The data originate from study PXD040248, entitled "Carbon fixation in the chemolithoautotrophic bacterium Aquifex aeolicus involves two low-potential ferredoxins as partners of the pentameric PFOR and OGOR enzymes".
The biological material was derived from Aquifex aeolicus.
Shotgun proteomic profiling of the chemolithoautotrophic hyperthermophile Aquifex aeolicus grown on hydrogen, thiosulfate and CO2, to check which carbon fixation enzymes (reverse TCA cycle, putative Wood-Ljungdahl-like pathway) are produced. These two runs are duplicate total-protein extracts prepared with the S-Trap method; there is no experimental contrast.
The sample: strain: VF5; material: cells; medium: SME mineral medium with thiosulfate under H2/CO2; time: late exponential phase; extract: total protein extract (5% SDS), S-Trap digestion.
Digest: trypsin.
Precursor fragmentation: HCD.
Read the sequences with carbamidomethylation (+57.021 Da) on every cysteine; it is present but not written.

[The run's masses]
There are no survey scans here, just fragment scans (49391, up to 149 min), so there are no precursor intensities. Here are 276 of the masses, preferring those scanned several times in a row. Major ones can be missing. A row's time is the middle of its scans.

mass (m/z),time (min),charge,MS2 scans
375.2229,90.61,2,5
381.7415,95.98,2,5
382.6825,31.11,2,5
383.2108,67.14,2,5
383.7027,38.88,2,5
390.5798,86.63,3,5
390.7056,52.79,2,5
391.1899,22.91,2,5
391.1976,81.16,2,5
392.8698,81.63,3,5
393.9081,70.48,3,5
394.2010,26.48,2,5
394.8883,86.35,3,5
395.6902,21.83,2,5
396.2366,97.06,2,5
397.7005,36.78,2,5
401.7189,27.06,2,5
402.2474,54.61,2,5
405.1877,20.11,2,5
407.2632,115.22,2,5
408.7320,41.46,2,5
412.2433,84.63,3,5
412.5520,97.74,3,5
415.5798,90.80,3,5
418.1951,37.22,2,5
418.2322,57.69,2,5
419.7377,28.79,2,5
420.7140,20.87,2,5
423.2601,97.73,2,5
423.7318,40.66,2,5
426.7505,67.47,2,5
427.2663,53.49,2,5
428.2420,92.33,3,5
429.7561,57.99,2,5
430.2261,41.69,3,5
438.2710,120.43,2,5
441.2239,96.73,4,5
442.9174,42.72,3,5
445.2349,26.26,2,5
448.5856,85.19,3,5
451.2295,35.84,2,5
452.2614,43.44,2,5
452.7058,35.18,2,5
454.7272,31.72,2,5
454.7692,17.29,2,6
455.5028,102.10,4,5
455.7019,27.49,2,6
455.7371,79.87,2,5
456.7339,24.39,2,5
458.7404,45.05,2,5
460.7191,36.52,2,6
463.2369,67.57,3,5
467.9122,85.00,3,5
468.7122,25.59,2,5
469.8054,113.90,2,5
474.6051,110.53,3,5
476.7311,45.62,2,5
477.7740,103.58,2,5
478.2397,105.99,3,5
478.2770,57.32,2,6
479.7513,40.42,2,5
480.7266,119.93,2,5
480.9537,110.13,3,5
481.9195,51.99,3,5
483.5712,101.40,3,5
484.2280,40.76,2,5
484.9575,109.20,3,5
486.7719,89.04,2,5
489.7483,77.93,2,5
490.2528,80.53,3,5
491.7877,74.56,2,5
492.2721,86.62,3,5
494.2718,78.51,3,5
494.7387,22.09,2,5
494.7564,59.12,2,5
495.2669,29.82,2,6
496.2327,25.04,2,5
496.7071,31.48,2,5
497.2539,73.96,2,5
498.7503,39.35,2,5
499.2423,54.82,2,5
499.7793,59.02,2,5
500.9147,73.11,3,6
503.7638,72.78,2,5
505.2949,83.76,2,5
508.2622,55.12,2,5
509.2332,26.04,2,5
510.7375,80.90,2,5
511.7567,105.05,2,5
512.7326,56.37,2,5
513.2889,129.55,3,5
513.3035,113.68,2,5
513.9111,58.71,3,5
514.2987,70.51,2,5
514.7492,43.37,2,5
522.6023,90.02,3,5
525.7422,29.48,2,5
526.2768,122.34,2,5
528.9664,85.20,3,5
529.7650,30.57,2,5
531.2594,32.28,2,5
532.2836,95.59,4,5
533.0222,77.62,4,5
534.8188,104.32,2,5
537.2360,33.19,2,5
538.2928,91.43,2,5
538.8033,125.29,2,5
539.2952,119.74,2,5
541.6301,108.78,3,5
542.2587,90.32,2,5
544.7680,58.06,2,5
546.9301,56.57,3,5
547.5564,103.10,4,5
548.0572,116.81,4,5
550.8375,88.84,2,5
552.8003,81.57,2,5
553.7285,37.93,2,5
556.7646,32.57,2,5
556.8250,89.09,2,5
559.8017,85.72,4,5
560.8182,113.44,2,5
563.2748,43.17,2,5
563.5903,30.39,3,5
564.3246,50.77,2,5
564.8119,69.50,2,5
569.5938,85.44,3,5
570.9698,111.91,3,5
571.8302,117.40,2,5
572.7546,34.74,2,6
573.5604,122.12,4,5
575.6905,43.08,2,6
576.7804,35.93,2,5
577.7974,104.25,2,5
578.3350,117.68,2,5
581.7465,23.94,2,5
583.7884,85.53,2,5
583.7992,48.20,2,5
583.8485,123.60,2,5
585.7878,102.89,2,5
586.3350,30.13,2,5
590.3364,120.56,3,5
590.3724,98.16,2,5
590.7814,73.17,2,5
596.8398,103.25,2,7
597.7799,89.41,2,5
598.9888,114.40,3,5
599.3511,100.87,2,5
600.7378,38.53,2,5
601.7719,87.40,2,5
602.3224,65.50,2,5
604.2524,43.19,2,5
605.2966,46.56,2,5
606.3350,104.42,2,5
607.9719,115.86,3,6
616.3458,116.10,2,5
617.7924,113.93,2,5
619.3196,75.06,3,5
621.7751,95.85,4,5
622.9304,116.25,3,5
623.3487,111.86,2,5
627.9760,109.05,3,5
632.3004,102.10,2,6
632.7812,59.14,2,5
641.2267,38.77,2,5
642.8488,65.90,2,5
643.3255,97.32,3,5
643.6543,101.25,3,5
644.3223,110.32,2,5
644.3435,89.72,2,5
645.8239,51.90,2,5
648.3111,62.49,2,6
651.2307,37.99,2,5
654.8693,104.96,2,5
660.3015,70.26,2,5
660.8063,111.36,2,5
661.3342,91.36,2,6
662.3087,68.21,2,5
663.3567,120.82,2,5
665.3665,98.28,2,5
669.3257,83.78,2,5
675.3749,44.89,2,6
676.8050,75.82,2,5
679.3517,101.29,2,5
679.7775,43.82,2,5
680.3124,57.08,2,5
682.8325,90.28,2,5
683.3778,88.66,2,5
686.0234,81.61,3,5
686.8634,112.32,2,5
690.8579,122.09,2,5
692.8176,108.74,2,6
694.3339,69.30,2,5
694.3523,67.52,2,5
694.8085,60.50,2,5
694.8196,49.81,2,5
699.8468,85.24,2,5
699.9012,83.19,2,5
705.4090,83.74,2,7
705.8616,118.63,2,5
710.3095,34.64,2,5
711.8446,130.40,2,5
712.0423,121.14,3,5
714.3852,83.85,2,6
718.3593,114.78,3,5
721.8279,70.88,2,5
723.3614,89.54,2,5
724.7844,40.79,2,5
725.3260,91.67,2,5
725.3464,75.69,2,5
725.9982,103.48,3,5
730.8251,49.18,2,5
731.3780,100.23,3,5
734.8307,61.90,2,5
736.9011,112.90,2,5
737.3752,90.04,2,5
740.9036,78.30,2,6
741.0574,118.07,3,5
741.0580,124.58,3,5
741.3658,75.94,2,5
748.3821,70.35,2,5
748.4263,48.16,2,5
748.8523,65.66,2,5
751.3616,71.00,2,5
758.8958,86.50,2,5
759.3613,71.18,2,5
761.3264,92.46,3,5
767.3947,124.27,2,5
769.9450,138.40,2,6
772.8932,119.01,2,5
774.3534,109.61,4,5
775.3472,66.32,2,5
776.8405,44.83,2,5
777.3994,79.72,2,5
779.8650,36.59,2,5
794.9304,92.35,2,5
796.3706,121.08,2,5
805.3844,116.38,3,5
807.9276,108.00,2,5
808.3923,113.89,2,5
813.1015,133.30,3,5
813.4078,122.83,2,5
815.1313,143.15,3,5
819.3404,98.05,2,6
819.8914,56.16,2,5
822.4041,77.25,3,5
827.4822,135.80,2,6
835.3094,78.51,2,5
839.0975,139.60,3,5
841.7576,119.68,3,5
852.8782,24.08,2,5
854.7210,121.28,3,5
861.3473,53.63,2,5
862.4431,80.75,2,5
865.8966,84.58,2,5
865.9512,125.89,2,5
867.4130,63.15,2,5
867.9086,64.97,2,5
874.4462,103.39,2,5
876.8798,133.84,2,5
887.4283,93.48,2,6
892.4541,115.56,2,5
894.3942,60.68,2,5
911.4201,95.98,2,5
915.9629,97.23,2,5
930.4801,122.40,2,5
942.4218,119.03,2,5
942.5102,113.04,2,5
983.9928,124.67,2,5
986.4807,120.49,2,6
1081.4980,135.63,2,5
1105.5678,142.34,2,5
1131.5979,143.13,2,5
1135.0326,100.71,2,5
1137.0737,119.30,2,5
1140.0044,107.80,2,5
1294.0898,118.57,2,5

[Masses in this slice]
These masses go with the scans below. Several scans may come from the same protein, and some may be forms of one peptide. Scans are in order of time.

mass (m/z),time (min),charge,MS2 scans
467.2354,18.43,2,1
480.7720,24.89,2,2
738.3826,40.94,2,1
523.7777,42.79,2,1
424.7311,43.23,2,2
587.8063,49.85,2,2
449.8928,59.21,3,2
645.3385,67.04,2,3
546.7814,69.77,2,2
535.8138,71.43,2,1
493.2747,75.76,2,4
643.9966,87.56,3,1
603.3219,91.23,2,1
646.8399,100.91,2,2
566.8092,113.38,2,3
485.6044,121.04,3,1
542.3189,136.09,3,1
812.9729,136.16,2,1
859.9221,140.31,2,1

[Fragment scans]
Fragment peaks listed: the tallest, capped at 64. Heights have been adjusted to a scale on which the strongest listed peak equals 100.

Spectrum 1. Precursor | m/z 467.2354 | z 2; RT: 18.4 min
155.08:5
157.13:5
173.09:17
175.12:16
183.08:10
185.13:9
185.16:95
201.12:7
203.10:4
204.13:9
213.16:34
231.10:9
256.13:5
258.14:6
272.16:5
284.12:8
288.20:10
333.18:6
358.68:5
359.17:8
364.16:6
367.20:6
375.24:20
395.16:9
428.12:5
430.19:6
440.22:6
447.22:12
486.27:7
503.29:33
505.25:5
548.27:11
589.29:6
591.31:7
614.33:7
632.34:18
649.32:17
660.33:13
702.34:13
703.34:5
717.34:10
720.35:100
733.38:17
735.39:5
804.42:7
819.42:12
Peak labels: 175.12 -> y1 | 288.20 -> y2 | 375.24 -> y3 | 503.29 -> y4 | 632.34 -> y5 | 733.38 -> y6 | 367.20 -> y6^2 | 804.42 -> y7 | 486.27 -> y4-NH3 | 614.33 -> y5-H2O | 358.68 -> y6-NH3^2 | 183.08 -> b2-H2O | 284.12 -> b3-H2O | 173.09 -> a2 | 430.19 -> internal-ATEQ
Likeliest peptide: EATEQSIR
Est. probability: 0.99
Source protein: Chaperone protein ClpB (clpB, O67588)

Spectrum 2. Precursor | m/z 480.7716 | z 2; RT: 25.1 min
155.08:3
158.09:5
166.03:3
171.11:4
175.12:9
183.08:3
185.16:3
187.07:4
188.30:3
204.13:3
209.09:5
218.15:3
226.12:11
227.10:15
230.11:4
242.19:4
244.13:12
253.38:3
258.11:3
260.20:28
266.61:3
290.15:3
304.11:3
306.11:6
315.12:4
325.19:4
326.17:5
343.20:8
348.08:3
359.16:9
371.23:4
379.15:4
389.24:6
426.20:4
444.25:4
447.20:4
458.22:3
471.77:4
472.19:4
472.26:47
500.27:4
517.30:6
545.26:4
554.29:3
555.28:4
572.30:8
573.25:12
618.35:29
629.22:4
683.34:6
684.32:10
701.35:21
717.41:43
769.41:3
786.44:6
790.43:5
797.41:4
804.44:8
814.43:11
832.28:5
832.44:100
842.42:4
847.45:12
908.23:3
Peak labels: 260.20 -> y2 | 389.24 -> y3 | 517.30 -> y4 | 618.35 -> y5 | 717.41 -> y6 | 832.44 -> y7 | 244.13 -> b2 | 343.20 -> b3 | 572.30 -> b5 | 701.35 -> b6 | 814.43 -> b7 | 242.19 -> y2-H2O | 371.23 -> y3-H2O | 500.27 -> y4-NH3 | 226.12 -> b2-H2O | 227.10 -> b2-NH3 | 325.19 -> b3-H2O | 326.17 -> b3-NH3 | 555.28 -> b5-NH3 | 683.34 -> b6-H2O | 684.32 -> b6-NH3 | 797.41 -> b7-NH3 | 786.44 -> a7 | 471.77 -> parent-H2O^2 | 472.26 -> parent-NH3^2 | 230.11 -> internal-TQ | 258.11 -> internal-QE | 359.16 -> internal-TQE | 458.22 -> internal-VTQE
Likeliest peptide: KDVTQELK
Est. probability: 0.99
Source protein: Chaperone protein ClpB (clpB, O67588)

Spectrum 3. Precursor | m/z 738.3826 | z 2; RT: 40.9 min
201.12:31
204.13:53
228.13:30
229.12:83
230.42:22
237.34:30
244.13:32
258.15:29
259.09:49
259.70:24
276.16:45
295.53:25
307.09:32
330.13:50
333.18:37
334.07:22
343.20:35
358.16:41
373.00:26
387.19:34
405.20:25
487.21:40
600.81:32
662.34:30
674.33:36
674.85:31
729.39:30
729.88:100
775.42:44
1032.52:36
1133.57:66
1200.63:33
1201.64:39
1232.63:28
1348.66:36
Against scan 2, this peptide measures about 515.22 Da heavier. Recurring here: scan 2's b2 and b3. Moved by the same mass: scan 2's y2 to 775.42 (y6 here), y4 to 1032.52 (y8 here), y5 to 1133.57 (y9 here), y6 to 1232.63 (y10 here).
Peak labels: 276.16 -> y2 | 405.20 -> y3 | 662.34 -> y5 | 775.42 -> y6 | 1032.52 -> y8 | 1133.57 -> y9 | 1232.63 -> y10 | 674.33 -> y11^2 | 244.13 -> b2 | 343.20 -> b3 | 1200.63 -> b10 | 600.81 -> b10^2 | 258.15 -> y2-H2O | 387.19 -> y3-H2O | 729.88 -> parent-NH3^2 | 201.12 -> internal-VT | 259.09 -> internal-EE | 1201.64 -> b10 13C
Likeliest peptide: KDVTQELKEEEK
Est. probability: 0.99
Source protein: Chaperone protein ClpB (clpB, O67588)

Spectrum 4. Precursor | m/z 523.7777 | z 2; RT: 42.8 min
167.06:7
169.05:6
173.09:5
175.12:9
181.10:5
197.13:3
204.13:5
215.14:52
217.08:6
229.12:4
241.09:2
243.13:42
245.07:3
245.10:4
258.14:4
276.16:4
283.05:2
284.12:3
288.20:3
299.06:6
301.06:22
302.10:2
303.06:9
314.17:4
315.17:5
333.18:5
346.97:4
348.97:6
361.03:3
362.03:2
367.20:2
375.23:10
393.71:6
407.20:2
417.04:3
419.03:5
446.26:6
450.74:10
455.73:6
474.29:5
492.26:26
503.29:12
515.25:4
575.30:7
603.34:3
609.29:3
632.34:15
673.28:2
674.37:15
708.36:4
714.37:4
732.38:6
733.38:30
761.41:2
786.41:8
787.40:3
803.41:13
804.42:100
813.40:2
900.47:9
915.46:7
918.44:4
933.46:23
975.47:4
Against scan 1, this peptide measures about 113.08 Da heavier. Shared peaks include scan 1's y1, y2, y3, y4, y5, y6, y6^2 and y7.
Peak labels: 175.12 -> y1 | 288.20 -> y2 | 375.23 -> y3 | 503.29 -> y4 | 632.34 -> y5 | 733.38 -> y6 | 367.20 -> y6^2 | 804.42 -> y7 | 933.46 -> y8 | 243.13 -> b2 | 314.17 -> b3 | 786.41 -> y7-H2O | 393.71 -> y7-H2O^2 | 915.46 -> y8-H2O | 215.14 -> a2 | 173.09 -> internal-AT
Likeliest peptide: LEATEQSIR
Est. probability: 0.99
Source protein: Chaperone protein ClpB (clpB, O67588)

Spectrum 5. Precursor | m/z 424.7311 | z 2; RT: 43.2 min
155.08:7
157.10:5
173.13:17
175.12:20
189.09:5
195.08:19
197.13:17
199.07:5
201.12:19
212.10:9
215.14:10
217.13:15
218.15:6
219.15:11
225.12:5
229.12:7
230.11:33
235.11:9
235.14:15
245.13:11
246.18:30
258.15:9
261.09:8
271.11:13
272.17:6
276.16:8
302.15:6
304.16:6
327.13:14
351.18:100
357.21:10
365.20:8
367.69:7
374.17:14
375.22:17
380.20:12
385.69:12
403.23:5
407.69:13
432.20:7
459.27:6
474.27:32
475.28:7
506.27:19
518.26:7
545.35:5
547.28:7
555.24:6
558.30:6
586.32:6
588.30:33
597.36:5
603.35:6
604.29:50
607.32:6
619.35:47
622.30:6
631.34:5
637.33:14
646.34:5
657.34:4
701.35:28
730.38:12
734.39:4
Peak labels: 246.18 -> y2 | 375.22 -> y3 | 506.27 -> y4 | 619.35 -> y5 | 230.11 -> b2 | 357.21 -> y3-H2O | 730.38 -> y6-NH3 | 365.20 -> y6-H2O^2 | 212.10 -> b2-H2O | 374.17 -> internal-IME
Likeliest peptide: TQIMEVK
Est. probability: 0.95
Source protein: Chaperone protein ClpB (clpB, O67588)

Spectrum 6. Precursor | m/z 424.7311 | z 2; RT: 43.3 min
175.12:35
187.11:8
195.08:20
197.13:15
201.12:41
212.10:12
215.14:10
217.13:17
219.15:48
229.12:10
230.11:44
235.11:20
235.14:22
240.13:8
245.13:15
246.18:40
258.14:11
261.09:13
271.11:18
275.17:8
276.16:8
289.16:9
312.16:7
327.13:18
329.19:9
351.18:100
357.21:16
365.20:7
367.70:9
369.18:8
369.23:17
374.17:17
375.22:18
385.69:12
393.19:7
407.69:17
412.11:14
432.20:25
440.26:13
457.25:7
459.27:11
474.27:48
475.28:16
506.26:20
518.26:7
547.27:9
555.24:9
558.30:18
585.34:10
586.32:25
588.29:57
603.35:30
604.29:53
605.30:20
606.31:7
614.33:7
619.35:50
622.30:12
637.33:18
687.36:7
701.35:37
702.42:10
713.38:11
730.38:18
Same precursor as scan 5 and at about the same time. Shared peaks include that scan's b2, y2, y3, y4 and y5.
Peak labels: 246.18 -> y2 | 375.22 -> y3 | 506.26 -> y4 | 619.35 -> y5 | 230.11 -> b2 | 357.21 -> y3-H2O | 730.38 -> y6-NH3 | 365.20 -> y6-H2O^2 | 212.10 -> b2-H2O
Likeliest peptide: TQIMEVK
Est. probability: 0.95
Source protein: Chaperone protein ClpB (clpB, O67588)

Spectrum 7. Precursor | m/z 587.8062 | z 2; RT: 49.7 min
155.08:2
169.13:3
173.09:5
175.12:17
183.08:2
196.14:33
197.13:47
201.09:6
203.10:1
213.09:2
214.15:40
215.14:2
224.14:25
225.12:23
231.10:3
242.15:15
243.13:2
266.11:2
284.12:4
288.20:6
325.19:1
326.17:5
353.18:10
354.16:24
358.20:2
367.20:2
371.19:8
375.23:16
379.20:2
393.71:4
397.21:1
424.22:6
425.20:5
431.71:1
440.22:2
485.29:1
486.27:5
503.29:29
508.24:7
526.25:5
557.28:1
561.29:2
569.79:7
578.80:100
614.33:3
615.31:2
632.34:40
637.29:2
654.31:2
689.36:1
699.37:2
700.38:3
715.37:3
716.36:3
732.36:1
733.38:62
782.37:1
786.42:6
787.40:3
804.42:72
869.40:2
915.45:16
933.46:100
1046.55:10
Compared with scan 4, this peptide measures about 128.06 Da heavier. Recurring here: that scan's y2, y3, y4, y5, y6, y6^2, y7 and y8. Moved by the same mass: scan 4's b2 to 371.19 (b3 here).
Peak labels: 175.12 -> y1 | 288.20 -> y2 | 375.23 -> y3 | 503.29 -> y4 | 632.34 -> y5 | 733.38 -> y6 | 367.20 -> y6^2 | 804.42 -> y7 | 933.46 -> y8 | 1046.55 -> y9 | 242.15 -> b2 | 371.19 -> b3 | 485.29 -> y4-H2O | 486.27 -> y4-NH3 | 614.33 -> y5-H2O | 615.31 -> y5-NH3 | 715.37 -> y6-H2O | 786.42 -> y7-H2O | 787.40 -> y7-NH3 | 393.71 -> y7-H2O^2 | 915.45 -> y8-H2O | 224.14 -> b2-H2O | 225.12 -> b2-NH3 | 353.18 -> b3-H2O | 354.16 -> b3-NH3 | 424.22 -> b4-H2O | 425.20 -> b4-NH3 | 526.25 -> b5-NH3 | 654.31 -> b6-H2O | 782.37 -> b7-H2O | 869.40 -> b8-H2O | 214.15 -> a2 | 578.80 -> parent-H2O^2 | 155.08 -> internal-AT-H2O | 173.09 -> internal-AT | 183.08 -> internal-EA-H2O | 201.09 -> internal-EA | 203.10 -> internal-TE-CO | 213.09 -> internal-TE-H2O | 215.14 -> internal-LE-CO | 231.10 -> internal-TE | 243.13 -> internal-LE
Likeliest peptide: QLEATEQSIR
Est. probability: 0.99
Source protein: Chaperone protein ClpB (clpB, O67588)

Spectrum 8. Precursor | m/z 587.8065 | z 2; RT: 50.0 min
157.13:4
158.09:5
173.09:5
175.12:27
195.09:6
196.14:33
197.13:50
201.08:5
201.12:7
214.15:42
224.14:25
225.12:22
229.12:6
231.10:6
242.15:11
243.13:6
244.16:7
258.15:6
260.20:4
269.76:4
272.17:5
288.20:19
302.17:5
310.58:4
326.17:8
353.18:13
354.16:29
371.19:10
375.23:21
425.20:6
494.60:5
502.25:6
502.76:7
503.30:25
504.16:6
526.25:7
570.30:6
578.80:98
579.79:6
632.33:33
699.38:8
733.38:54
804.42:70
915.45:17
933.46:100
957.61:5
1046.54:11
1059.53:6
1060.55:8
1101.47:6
Same precursor as scan 7 and at about the same time. Shared peaks include that scan's y2, y3, y4, y5, y6, y7, y8 and y9.
Peak labels: 175.12 -> y1 | 288.20 -> y2 | 375.23 -> y3 | 503.30 -> y4 | 632.33 -> y5 | 733.38 -> y6 | 804.42 -> y7 | 933.46 -> y8 | 1046.54 -> y9 | 242.15 -> b2 | 371.19 -> b3 | 158.09 -> y1-NH3 | 915.45 -> y8-H2O | 224.14 -> b2-H2O | 225.12 -> b2-NH3 | 353.18 -> b3-H2O | 354.16 -> b3-NH3 | 425.20 -> b4-NH3 | 526.25 -> b5-NH3 | 214.15 -> a2 | 578.80 -> parent-H2O^2 | 173.09 -> internal-AT | 201.08 -> internal-EA | 201.12 -> internal-SI | 231.10 -> internal-TE | 243.13 -> internal-LE
Likeliest peptide: QLEATEQSIR
Est. probability: 0.99
Source protein: Chaperone protein ClpB (clpB, O67588)

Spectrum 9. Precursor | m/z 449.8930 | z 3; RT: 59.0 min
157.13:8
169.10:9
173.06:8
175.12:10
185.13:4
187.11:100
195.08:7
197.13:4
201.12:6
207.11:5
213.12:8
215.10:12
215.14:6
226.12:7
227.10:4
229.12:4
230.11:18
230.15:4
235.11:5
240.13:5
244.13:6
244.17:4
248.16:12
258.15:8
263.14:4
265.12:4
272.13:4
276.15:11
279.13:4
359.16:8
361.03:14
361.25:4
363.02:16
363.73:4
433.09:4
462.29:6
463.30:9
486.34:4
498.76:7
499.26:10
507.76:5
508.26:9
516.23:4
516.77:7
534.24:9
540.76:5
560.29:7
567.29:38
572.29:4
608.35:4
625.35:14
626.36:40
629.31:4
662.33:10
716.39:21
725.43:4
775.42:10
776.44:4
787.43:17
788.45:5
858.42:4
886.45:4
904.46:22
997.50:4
Relative to scan 3, this peptide measures about 128.09 Da lighter. The peaks in common include scan 3's y2, y5 and y6. Shifted by that mass: scan 3's b3 to 215.10 (b2 here).
Peak labels: 276.15 -> y2 | 534.24 -> y4 | 662.33 -> y5 | 775.42 -> y6 | 904.46 -> y7 | 516.77 -> y8^2 | 567.29 -> y9^2 | 215.10 -> b2 | 258.15 -> y2-H2O | 516.23 -> y4-H2O | 886.45 -> y7-H2O | 507.76 -> y8-H2O^2 | 187.11 -> a2 | 359.16 -> internal-TQE
Likeliest peptide: DVTQELKEEEK
Est. probability: 0.99
Source protein: Chaperone protein ClpB (clpB, O67588)

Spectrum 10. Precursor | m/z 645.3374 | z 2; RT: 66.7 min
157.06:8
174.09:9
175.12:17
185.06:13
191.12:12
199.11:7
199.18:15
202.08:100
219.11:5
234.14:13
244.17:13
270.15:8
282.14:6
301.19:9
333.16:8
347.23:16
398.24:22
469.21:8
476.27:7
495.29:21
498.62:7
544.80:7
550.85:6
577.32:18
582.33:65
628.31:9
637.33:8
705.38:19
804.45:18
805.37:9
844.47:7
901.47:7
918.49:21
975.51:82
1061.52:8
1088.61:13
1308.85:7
Peak labels: 234.14 -> y2 | 347.23 -> y3 | 476.27 -> y4 | 577.32 -> y5 | 705.38 -> y6 | 804.45 -> y7 | 918.49 -> y8 | 975.51 -> y9 | 544.80 -> y10^2 | 202.08 -> b2 | 901.47 -> y8-NH3 | 185.06 -> b2-NH3 | 469.21 -> b5-NH3 | 174.09 -> a2
Likeliest peptide: SNIGNVQTELSK
Est. probability: 0.99
Source protein: Chaperone protein ClpB (clpB, O67588)

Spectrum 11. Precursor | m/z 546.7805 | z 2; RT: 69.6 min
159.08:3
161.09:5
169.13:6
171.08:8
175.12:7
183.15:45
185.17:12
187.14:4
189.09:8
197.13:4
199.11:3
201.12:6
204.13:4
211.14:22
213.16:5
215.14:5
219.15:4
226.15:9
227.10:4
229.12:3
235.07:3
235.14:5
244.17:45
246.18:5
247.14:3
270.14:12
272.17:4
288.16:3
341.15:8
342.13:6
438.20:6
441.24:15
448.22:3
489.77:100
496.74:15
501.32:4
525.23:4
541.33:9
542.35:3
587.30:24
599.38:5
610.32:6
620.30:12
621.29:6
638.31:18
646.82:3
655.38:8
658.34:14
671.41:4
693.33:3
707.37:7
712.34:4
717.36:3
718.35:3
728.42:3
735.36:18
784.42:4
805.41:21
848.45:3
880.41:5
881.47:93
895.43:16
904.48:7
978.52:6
Peak labels: 246.18 -> y2 | 587.30 -> y5 | 658.34 -> y6 | 805.41 -> y7 | 904.48 -> y8 | 189.09 -> b2 | 288.16 -> b3 | 171.08 -> b2-H2O | 270.14 -> b3-H2O | 161.09 -> a2
Likeliest peptide: STVFAPEDVK
Est. probability: 0.99
Source protein: Chaperone protein ClpB (clpB, O67588)

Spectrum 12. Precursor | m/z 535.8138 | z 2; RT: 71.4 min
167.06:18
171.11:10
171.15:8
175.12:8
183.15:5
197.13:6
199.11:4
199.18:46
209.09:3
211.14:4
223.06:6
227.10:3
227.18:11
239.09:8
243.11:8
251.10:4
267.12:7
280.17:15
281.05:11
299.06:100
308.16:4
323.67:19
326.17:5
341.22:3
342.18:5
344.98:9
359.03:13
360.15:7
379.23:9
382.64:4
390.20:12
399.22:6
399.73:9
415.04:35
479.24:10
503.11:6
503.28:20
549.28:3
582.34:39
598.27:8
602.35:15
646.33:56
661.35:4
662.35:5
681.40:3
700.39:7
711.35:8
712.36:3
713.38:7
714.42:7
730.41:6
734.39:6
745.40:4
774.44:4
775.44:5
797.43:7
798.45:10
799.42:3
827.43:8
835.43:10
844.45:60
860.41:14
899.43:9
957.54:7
Peak labels: 390.20 -> y4 | 503.28 -> y5 | 602.35 -> y6 | 730.41 -> y7 | 844.45 -> y8 | 957.54 -> y9 | 227.18 -> b2 | 341.22 -> b3 | 713.38 -> y7-NH3 | 827.43 -> y8-NH3 | 199.18 -> a2 | 342.18 -> internal-NQV
Likeliest peptide: LINQVLGGEK
Est. probability: 0.99
Source protein: Chaperone protein ClpB (clpB, O67588)

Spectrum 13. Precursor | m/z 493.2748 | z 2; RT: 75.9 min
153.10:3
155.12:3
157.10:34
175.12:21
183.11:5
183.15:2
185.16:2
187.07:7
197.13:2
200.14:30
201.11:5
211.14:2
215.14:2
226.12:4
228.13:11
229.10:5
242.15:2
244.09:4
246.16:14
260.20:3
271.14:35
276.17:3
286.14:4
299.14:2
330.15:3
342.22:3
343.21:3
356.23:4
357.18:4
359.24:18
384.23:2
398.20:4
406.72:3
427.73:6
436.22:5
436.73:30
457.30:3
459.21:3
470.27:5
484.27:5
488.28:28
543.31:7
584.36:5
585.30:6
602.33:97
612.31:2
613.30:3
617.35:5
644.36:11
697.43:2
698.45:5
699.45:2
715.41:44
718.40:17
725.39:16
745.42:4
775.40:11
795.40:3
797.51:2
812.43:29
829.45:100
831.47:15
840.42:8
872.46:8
Peak labels: 175.12 -> y1 | 246.16 -> y2 | 359.24 -> y3 | 488.28 -> y4 | 602.33 -> y5 | 715.41 -> y6 | 829.45 -> y7 | 157.10 -> b2 | 271.14 -> b3 | 384.23 -> b4 | 342.22 -> y3-NH3 | 470.27 -> y4-H2O | 585.30 -> y5-NH3 | 812.43 -> y7-NH3 | 406.72 -> y7-NH3^2 | 356.23 -> a4 | 484.27 -> parent-H2O^2 | 200.14 -> internal-NL-CO | 228.13 -> internal-NL | 244.09 -> internal-NE | 357.18 -> internal-LNE
Likeliest peptide: GVNLNELAR
Est. probability: 0.99
Source protein: Chaperone protein ClpB (clpB, O67588)

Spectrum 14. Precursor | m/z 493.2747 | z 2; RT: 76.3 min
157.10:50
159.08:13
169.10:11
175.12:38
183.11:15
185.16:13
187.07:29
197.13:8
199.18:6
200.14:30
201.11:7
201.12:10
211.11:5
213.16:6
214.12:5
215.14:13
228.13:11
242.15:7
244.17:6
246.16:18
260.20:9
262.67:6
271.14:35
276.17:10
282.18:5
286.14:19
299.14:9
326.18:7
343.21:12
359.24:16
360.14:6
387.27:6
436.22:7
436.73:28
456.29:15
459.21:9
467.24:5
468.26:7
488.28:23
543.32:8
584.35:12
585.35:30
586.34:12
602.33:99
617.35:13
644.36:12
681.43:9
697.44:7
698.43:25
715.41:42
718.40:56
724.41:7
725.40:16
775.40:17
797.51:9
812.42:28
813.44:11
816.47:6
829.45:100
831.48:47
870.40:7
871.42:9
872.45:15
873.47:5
The same precursor as scan 13 and at about the same time. Recurring here: that scan's b3, y1, y2, y3, y4, y5, y6 and y7.
Peak labels: 175.12 -> y1 | 246.16 -> y2 | 359.24 -> y3 | 488.28 -> y4 | 602.33 -> y5 | 715.41 -> y6 | 829.45 -> y7 | 157.10 -> b2 | 271.14 -> b3 | 812.42 -> y7-NH3
Likeliest peptide: GVNLNELAR
Est. probability: 0.99
Source protein: Chaperone protein ClpB (clpB, O67588)

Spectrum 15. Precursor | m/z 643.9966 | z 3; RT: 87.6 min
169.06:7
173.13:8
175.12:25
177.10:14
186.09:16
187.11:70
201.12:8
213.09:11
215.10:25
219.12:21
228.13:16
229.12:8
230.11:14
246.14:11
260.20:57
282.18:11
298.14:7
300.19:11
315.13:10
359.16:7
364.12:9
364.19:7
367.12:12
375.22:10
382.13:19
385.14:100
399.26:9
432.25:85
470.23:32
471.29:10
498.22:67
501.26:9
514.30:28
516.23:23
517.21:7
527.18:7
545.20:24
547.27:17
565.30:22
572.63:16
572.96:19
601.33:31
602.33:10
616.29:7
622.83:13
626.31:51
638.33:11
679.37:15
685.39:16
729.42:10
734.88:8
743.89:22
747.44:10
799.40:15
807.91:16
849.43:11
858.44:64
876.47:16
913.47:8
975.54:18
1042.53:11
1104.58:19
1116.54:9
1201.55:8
Compared with scan 9, the neutral mass is about 582.31 Da heavier. The peaks in common include that scan's b2. Shifted by that mass, divided by the ion's charge: scan 9's y4 to 1116.54 (y9 here), y8^2 to 807.91 (y13^2 here), y9^2 to 858.44 (y14^2 here).
Peak labels: 175.12 -> y1 | 514.30 -> y4 | 601.33 -> y5 | 729.42 -> y6 | 1116.54 -> y9 | 622.83 -> y10^2 | 679.37 -> y11^2 | 743.89 -> y12^2 | 807.91 -> y13^2 | 858.44 -> y14^2 | 572.63 -> y14^3 | 215.10 -> b2 | 1201.55 -> b10 | 734.88 -> y12-H2O^2 | 799.40 -> y13-NH3^2 | 849.43 -> y14-H2O^2 | 298.14 -> b3-H2O | 187.11 -> a2 | 638.33 -> parent-NH3^3 | 359.16 -> internal-TQE | 516.23 -> internal-KEEE | 572.96 -> y14^3 13C
Likeliest peptide: DVTQELKEEEKSPLER
Est. probability: 0.99
Source protein: Chaperone protein ClpB (clpB, O67588)

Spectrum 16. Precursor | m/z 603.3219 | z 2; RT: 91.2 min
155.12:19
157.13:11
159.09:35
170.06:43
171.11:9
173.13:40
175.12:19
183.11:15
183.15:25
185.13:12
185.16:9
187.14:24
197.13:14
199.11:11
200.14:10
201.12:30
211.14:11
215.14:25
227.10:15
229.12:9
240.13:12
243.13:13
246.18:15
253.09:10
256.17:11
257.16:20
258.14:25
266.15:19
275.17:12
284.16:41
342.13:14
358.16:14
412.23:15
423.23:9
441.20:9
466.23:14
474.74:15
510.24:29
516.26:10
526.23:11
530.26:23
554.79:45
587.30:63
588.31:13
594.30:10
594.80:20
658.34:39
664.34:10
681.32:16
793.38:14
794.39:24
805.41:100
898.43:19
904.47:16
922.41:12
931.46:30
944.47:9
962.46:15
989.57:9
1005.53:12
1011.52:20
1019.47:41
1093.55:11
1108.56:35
Relative to scan 11, the neutral mass is about 113.08 Da heavier. Shared peaks include that scan's y2, y5, y6 and y7.
Peak labels: 246.18 -> y2 | 587.30 -> y5 | 658.34 -> y6 | 805.41 -> y7 | 1005.53 -> y9 | 201.12 -> b2 | 183.11 -> b2-H2O | 284.16 -> b3-H2O | 173.13 -> a2 | 342.13 -> internal-PED
Likeliest peptide: LSTVFAPEDVK
Est. probability: 0.99
Source protein: Chaperone protein ClpB (clpB, O67588)

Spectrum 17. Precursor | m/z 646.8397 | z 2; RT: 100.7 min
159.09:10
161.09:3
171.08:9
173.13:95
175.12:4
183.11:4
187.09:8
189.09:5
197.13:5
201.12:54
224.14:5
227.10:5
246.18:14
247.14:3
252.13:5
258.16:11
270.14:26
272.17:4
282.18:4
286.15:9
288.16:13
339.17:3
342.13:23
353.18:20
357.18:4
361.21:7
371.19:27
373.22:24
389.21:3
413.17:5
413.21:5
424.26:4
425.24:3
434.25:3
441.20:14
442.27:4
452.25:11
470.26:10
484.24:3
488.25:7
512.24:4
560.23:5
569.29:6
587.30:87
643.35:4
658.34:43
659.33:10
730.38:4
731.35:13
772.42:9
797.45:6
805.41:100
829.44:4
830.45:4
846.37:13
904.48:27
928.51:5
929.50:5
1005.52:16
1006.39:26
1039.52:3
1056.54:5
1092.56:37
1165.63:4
Against scan 16, the neutral mass is about 87.04 Da heavier. Recurring here: that scan's y2, y5, y6, y7 and y9. Moved by the same mass: that scan's b2 to 288.16 (b3 here).
Peak labels: 246.18 -> y2 | 361.21 -> y3 | 587.30 -> y5 | 658.34 -> y6 | 805.41 -> y7 | 904.48 -> y8 | 1005.52 -> y9 | 1092.56 -> y10 | 201.12 -> b2 | 288.16 -> b3 | 389.21 -> b4 | 569.29 -> y5-H2O | 183.11 -> b2-H2O | 270.14 -> b3-H2O | 371.19 -> b4-H2O | 470.26 -> b5-H2O | 173.13 -> a2 | 161.09 -> internal-ST-CO | 171.08 -> internal-ST-H2O | 189.09 -> internal-ST | 227.10 -> internal-PE | 247.14 -> internal-VF | 342.13 -> internal-PED | 413.17 -> internal-APED | 441.20 -> internal-PEDV
Likeliest peptide: SLSTVFAPEDVK
Est. probability: 0.99
Source protein: Chaperone protein ClpB (clpB, O67588)

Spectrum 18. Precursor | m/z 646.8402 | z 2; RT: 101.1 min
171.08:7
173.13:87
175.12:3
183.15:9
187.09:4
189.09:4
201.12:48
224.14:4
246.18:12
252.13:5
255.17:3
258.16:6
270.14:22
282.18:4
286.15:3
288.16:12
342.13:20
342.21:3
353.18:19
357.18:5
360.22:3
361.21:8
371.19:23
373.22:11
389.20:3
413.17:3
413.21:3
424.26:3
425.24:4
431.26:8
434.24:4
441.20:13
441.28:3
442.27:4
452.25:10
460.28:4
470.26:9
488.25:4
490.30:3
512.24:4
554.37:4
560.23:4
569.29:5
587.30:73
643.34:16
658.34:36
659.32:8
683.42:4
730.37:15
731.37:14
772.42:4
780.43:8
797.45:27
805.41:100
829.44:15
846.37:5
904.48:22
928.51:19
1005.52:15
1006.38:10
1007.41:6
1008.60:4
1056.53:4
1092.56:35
Same precursor as scan 17 and at about the same time. Shared peaks include scan 17's y2, y3, y5, y6, y7, y8, y9 and y10.
Peak labels: 246.18 -> y2 | 361.21 -> y3 | 587.30 -> y5 | 658.34 -> y6 | 805.41 -> y7 | 904.48 -> y8 | 1005.52 -> y9 | 1092.56 -> y10 | 201.12 -> b2 | 288.16 -> b3 | 389.20 -> b4 | 569.29 -> y5-H2O | 270.14 -> b3-H2O | 371.19 -> b4-H2O | 470.26 -> b5-H2O | 173.13 -> a2 | 171.08 -> internal-ST-H2O | 189.09 -> internal-ST | 342.13 -> internal-PED | 413.17 -> internal-APED | 441.20 -> internal-PEDV
Likeliest peptide: SLSTVFAPEDVK
Est. probability: 0.99
Source protein: Chaperone protein ClpB (clpB, O67588)

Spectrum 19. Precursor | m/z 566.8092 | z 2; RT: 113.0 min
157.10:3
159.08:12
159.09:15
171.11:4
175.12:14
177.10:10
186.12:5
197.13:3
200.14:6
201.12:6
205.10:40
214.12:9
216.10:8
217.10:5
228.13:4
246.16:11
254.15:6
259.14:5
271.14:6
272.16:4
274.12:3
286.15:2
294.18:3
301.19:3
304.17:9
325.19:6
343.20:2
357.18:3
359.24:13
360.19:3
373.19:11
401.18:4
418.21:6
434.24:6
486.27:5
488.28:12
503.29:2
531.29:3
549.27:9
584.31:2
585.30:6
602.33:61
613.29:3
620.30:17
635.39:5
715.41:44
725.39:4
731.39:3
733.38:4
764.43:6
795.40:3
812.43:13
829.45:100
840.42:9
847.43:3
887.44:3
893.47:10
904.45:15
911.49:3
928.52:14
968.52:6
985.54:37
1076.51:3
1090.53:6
Against scan 13, this peptide measures about 147.07 Da heavier. The peaks in common include that scan's y1, y2, y3, y4, y5, y6 and y7. Moved by the same mass: scan 13's b2 to 304.17 (b3 here), b3 to 418.21 (b4 here), b4 to 531.29 (b5 here).
Peak labels: 175.12 -> y1 | 246.16 -> y2 | 359.24 -> y3 | 488.28 -> y4 | 602.33 -> y5 | 715.41 -> y6 | 829.45 -> y7 | 928.52 -> y8 | 985.54 -> y9 | 205.10 -> b2 | 304.17 -> b3 | 418.21 -> b4 | 531.29 -> b5 | 584.31 -> y5-H2O | 585.30 -> y5-NH3 | 812.43 -> y7-NH3 | 911.49 -> y8-NH3 | 968.52 -> y9-NH3 | 286.15 -> b3-H2O | 401.18 -> b4-NH3 | 177.10 -> a2 | 503.29 -> a5 | 157.10 -> internal-GV | 186.12 -> internal-VN-CO | 200.14 -> internal-NL-CO | 214.12 -> internal-VN | 228.13 -> internal-NL | 271.14 -> internal-GVN | 357.18 -> internal-LNE
Likeliest peptide: FGVNLNELAR
Est. probability: 0.99
Source protein: Chaperone protein ClpB (clpB, O67588)

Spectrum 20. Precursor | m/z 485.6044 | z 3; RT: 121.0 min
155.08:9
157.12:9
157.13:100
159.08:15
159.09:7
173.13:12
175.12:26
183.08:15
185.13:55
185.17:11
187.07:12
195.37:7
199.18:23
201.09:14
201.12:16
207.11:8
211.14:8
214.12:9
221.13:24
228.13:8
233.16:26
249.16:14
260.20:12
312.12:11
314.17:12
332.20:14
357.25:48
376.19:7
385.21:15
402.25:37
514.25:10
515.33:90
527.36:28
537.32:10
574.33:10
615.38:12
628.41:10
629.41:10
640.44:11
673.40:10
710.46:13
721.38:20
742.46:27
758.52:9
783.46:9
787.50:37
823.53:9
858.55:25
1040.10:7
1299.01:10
Peak labels: 175.12 -> y1 | 402.25 -> y3 | 515.33 -> y4 | 628.41 -> y5 | 742.46 -> y6 | 185.13 -> b2 | 314.17 -> b3 | 385.21 -> b4 | 514.25 -> b5 | 157.13 -> a2
Likeliest peptide: AIEAEAQNLINLR
Est. probability: 0.99
Source protein: Chaperone protein ClpB (clpB, O67588)
Another precursor seems to contribute: IAFIAVPIK, charge 2, m/z 486.32; its peaks: 260.20 -> y2 | 332.20 -> b3 | 357.25 -> y3 | 527.36 -> y5 | 640.44 -> y6 | 787.50 -> y7 | 858.55 -> y8

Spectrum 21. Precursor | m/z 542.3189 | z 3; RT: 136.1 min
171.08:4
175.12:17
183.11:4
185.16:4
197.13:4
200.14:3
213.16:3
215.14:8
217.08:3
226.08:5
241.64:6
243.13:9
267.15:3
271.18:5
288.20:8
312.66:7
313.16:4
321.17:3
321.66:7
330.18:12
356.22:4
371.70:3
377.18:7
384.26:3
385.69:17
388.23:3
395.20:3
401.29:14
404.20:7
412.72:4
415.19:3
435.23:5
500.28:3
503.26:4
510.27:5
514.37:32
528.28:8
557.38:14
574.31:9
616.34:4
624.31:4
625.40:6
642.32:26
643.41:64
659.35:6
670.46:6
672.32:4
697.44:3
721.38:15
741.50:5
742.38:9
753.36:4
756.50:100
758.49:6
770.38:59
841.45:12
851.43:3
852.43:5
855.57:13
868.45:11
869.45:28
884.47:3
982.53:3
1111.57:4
Peak labels: 175.12 -> y1 | 288.20 -> y2 | 401.29 -> y3 | 514.37 -> y4 | 643.41 -> y5 | 756.50 -> y6 | 855.57 -> y7 | 415.19 -> b3 | 528.28 -> b4 | 642.32 -> b5 | 321.66 -> b5^2 | 770.38 -> b6 | 385.69 -> b6^2 | 869.45 -> b7 | 435.23 -> b7^2 | 982.53 -> b8 | 1111.57 -> b9 | 271.18 -> y2-NH3 | 384.26 -> y3-NH3 | 625.40 -> y5-H2O | 510.27 -> b4-H2O | 624.31 -> b5-H2O | 312.66 -> b5-H2O^2 | 377.18 -> b6-NH3^2 | 851.43 -> b7-H2O | 500.28 -> a4 | 742.38 -> a6 | 841.45 -> a7 | 185.16 -> internal-VI-CO | 213.16 -> internal-VI | 215.14 -> internal-EI-CO | 243.13 -> internal-EI | 356.22 -> internal-IEI
Likeliest peptide: EREINQVIEILLR
Est. probability: 0.99
Source protein: Chaperone protein ClpB (clpB, O67588)

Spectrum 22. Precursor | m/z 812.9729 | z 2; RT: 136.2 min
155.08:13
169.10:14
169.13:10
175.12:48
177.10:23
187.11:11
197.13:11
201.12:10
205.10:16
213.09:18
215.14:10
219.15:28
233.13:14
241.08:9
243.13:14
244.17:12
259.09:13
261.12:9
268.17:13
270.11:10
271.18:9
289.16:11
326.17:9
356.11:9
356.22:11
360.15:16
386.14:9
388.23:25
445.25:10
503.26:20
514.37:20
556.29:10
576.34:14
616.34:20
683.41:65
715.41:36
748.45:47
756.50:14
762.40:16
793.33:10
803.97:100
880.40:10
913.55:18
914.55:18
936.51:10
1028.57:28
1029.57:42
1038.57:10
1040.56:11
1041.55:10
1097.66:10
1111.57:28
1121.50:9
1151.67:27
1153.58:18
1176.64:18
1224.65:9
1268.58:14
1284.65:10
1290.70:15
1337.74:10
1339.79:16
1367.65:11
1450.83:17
Same neutral mass as scan 21, in a different charge state and at about the same time. Recurring here: that scan's b9, y1, y4 and y6.
Peak labels: 175.12 -> y1 | 514.37 -> y4 | 756.50 -> y6 | 1097.66 -> y9 | 1339.79 -> y11 | 748.45 -> y12^2 | 1111.57 -> b9 | 556.29 -> b9^2 | 1224.65 -> b10 | 1337.74 -> b11 | 1450.83 -> b12 | 271.18 -> y2-NH3 | 803.97 -> parent-H2O^2 | 356.22 -> internal-IEI
Likeliest peptide: EREINQVIEILLR
Est. probability: 0.99
Source protein: Chaperone protein ClpB (clpB, O67588)
Another precursor seems to contribute: GFENFDVVVIDVGGR, charge 2, m/z 811.91; its peaks: 205.10 -> b2 | 289.16 -> y3 | 388.23 -> y4 | 503.26 -> y5 | 616.34 -> y6 | 715.41 -> y7 | 913.55 -> y9 | 1028.57 -> y10

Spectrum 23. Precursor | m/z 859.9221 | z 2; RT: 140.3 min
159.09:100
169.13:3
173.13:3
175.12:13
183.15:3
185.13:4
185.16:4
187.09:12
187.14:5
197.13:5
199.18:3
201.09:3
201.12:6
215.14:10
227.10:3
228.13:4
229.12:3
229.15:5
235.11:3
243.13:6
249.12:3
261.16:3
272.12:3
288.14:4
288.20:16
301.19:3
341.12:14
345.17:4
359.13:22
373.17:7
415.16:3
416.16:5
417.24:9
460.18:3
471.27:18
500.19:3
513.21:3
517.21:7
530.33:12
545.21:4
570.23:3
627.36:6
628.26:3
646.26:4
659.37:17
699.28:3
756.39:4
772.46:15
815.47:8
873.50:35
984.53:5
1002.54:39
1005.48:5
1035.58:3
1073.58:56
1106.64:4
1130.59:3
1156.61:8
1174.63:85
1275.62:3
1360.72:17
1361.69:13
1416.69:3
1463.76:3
Peak labels: 175.12 -> y1 | 288.20 -> y2 | 417.24 -> y3 | 530.33 -> y4 | 659.37 -> y5 | 772.46 -> y6 | 873.50 -> y7 | 1002.54 -> y8 | 1073.58 -> y9 | 1174.63 -> y10 | 1360.72 -> y11 | 359.13 -> b3 | 545.21 -> b4 | 646.26 -> b5 | 984.53 -> y8-H2O | 1156.61 -> y10-H2O | 341.12 -> b3-H2O | 187.14 -> internal-TL-CO | 197.13 -> internal-TL-H2O | 201.09 -> internal-AE | 215.14 -> internal-TL | 243.13 -> internal-LE | 288.14 -> internal-WT | 345.17 -> internal-WW-CO | 373.17 -> internal-WW | 159.09 -> imm(W)
Likeliest peptide: GDWWTAETLELELR
Est. probability: 0.99
Source protein: Chaperone protein ClpB (clpB, O67588)

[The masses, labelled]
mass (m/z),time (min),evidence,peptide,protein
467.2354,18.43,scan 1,EATEQSIR,clpB
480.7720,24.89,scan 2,KDVTQELK,clpB
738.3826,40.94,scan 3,KDVTQELKEEEK,clpB
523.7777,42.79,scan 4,LEATEQSIR,clpB
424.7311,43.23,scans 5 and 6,TQIMEVK,clpB
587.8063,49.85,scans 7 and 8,QLEATEQSIR,clpB
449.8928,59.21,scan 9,DVTQELKEEEK,clpB
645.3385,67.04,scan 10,SNIGNVQTELSK,clpB
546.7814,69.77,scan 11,STVFAPEDVK,clpB
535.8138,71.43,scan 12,LINQVLGGEK,clpB
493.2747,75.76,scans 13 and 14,GVNLNELAR,clpB
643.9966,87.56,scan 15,DVTQELKEEEKSPLER,clpB
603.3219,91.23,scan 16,LSTVFAPEDVK,clpB
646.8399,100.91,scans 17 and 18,SLSTVFAPEDVK,clpB
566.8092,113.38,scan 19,FGVNLNELAR,clpB
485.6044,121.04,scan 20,AIEAEAQNLINLR,clpB
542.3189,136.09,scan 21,EREINQVIEILLR,clpB
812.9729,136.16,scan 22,EREINQVIEILLR,clpB
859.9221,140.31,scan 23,GDWWTAETLELELR,clpB

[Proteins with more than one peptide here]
- Scans 1, 2, 3, 4, 5, 6, 7, 8, 9, 10, 11, 12, 13, 14, 15, 16, 17, 18, 19, 20, 21, 22 and 23: 18 peptides of Chaperone protein ClpB (clpB, O67588). These scans cover residues 79-110, 129-152, 161-172, 268-277, 281-307 and 318-330 of its 1006 residues.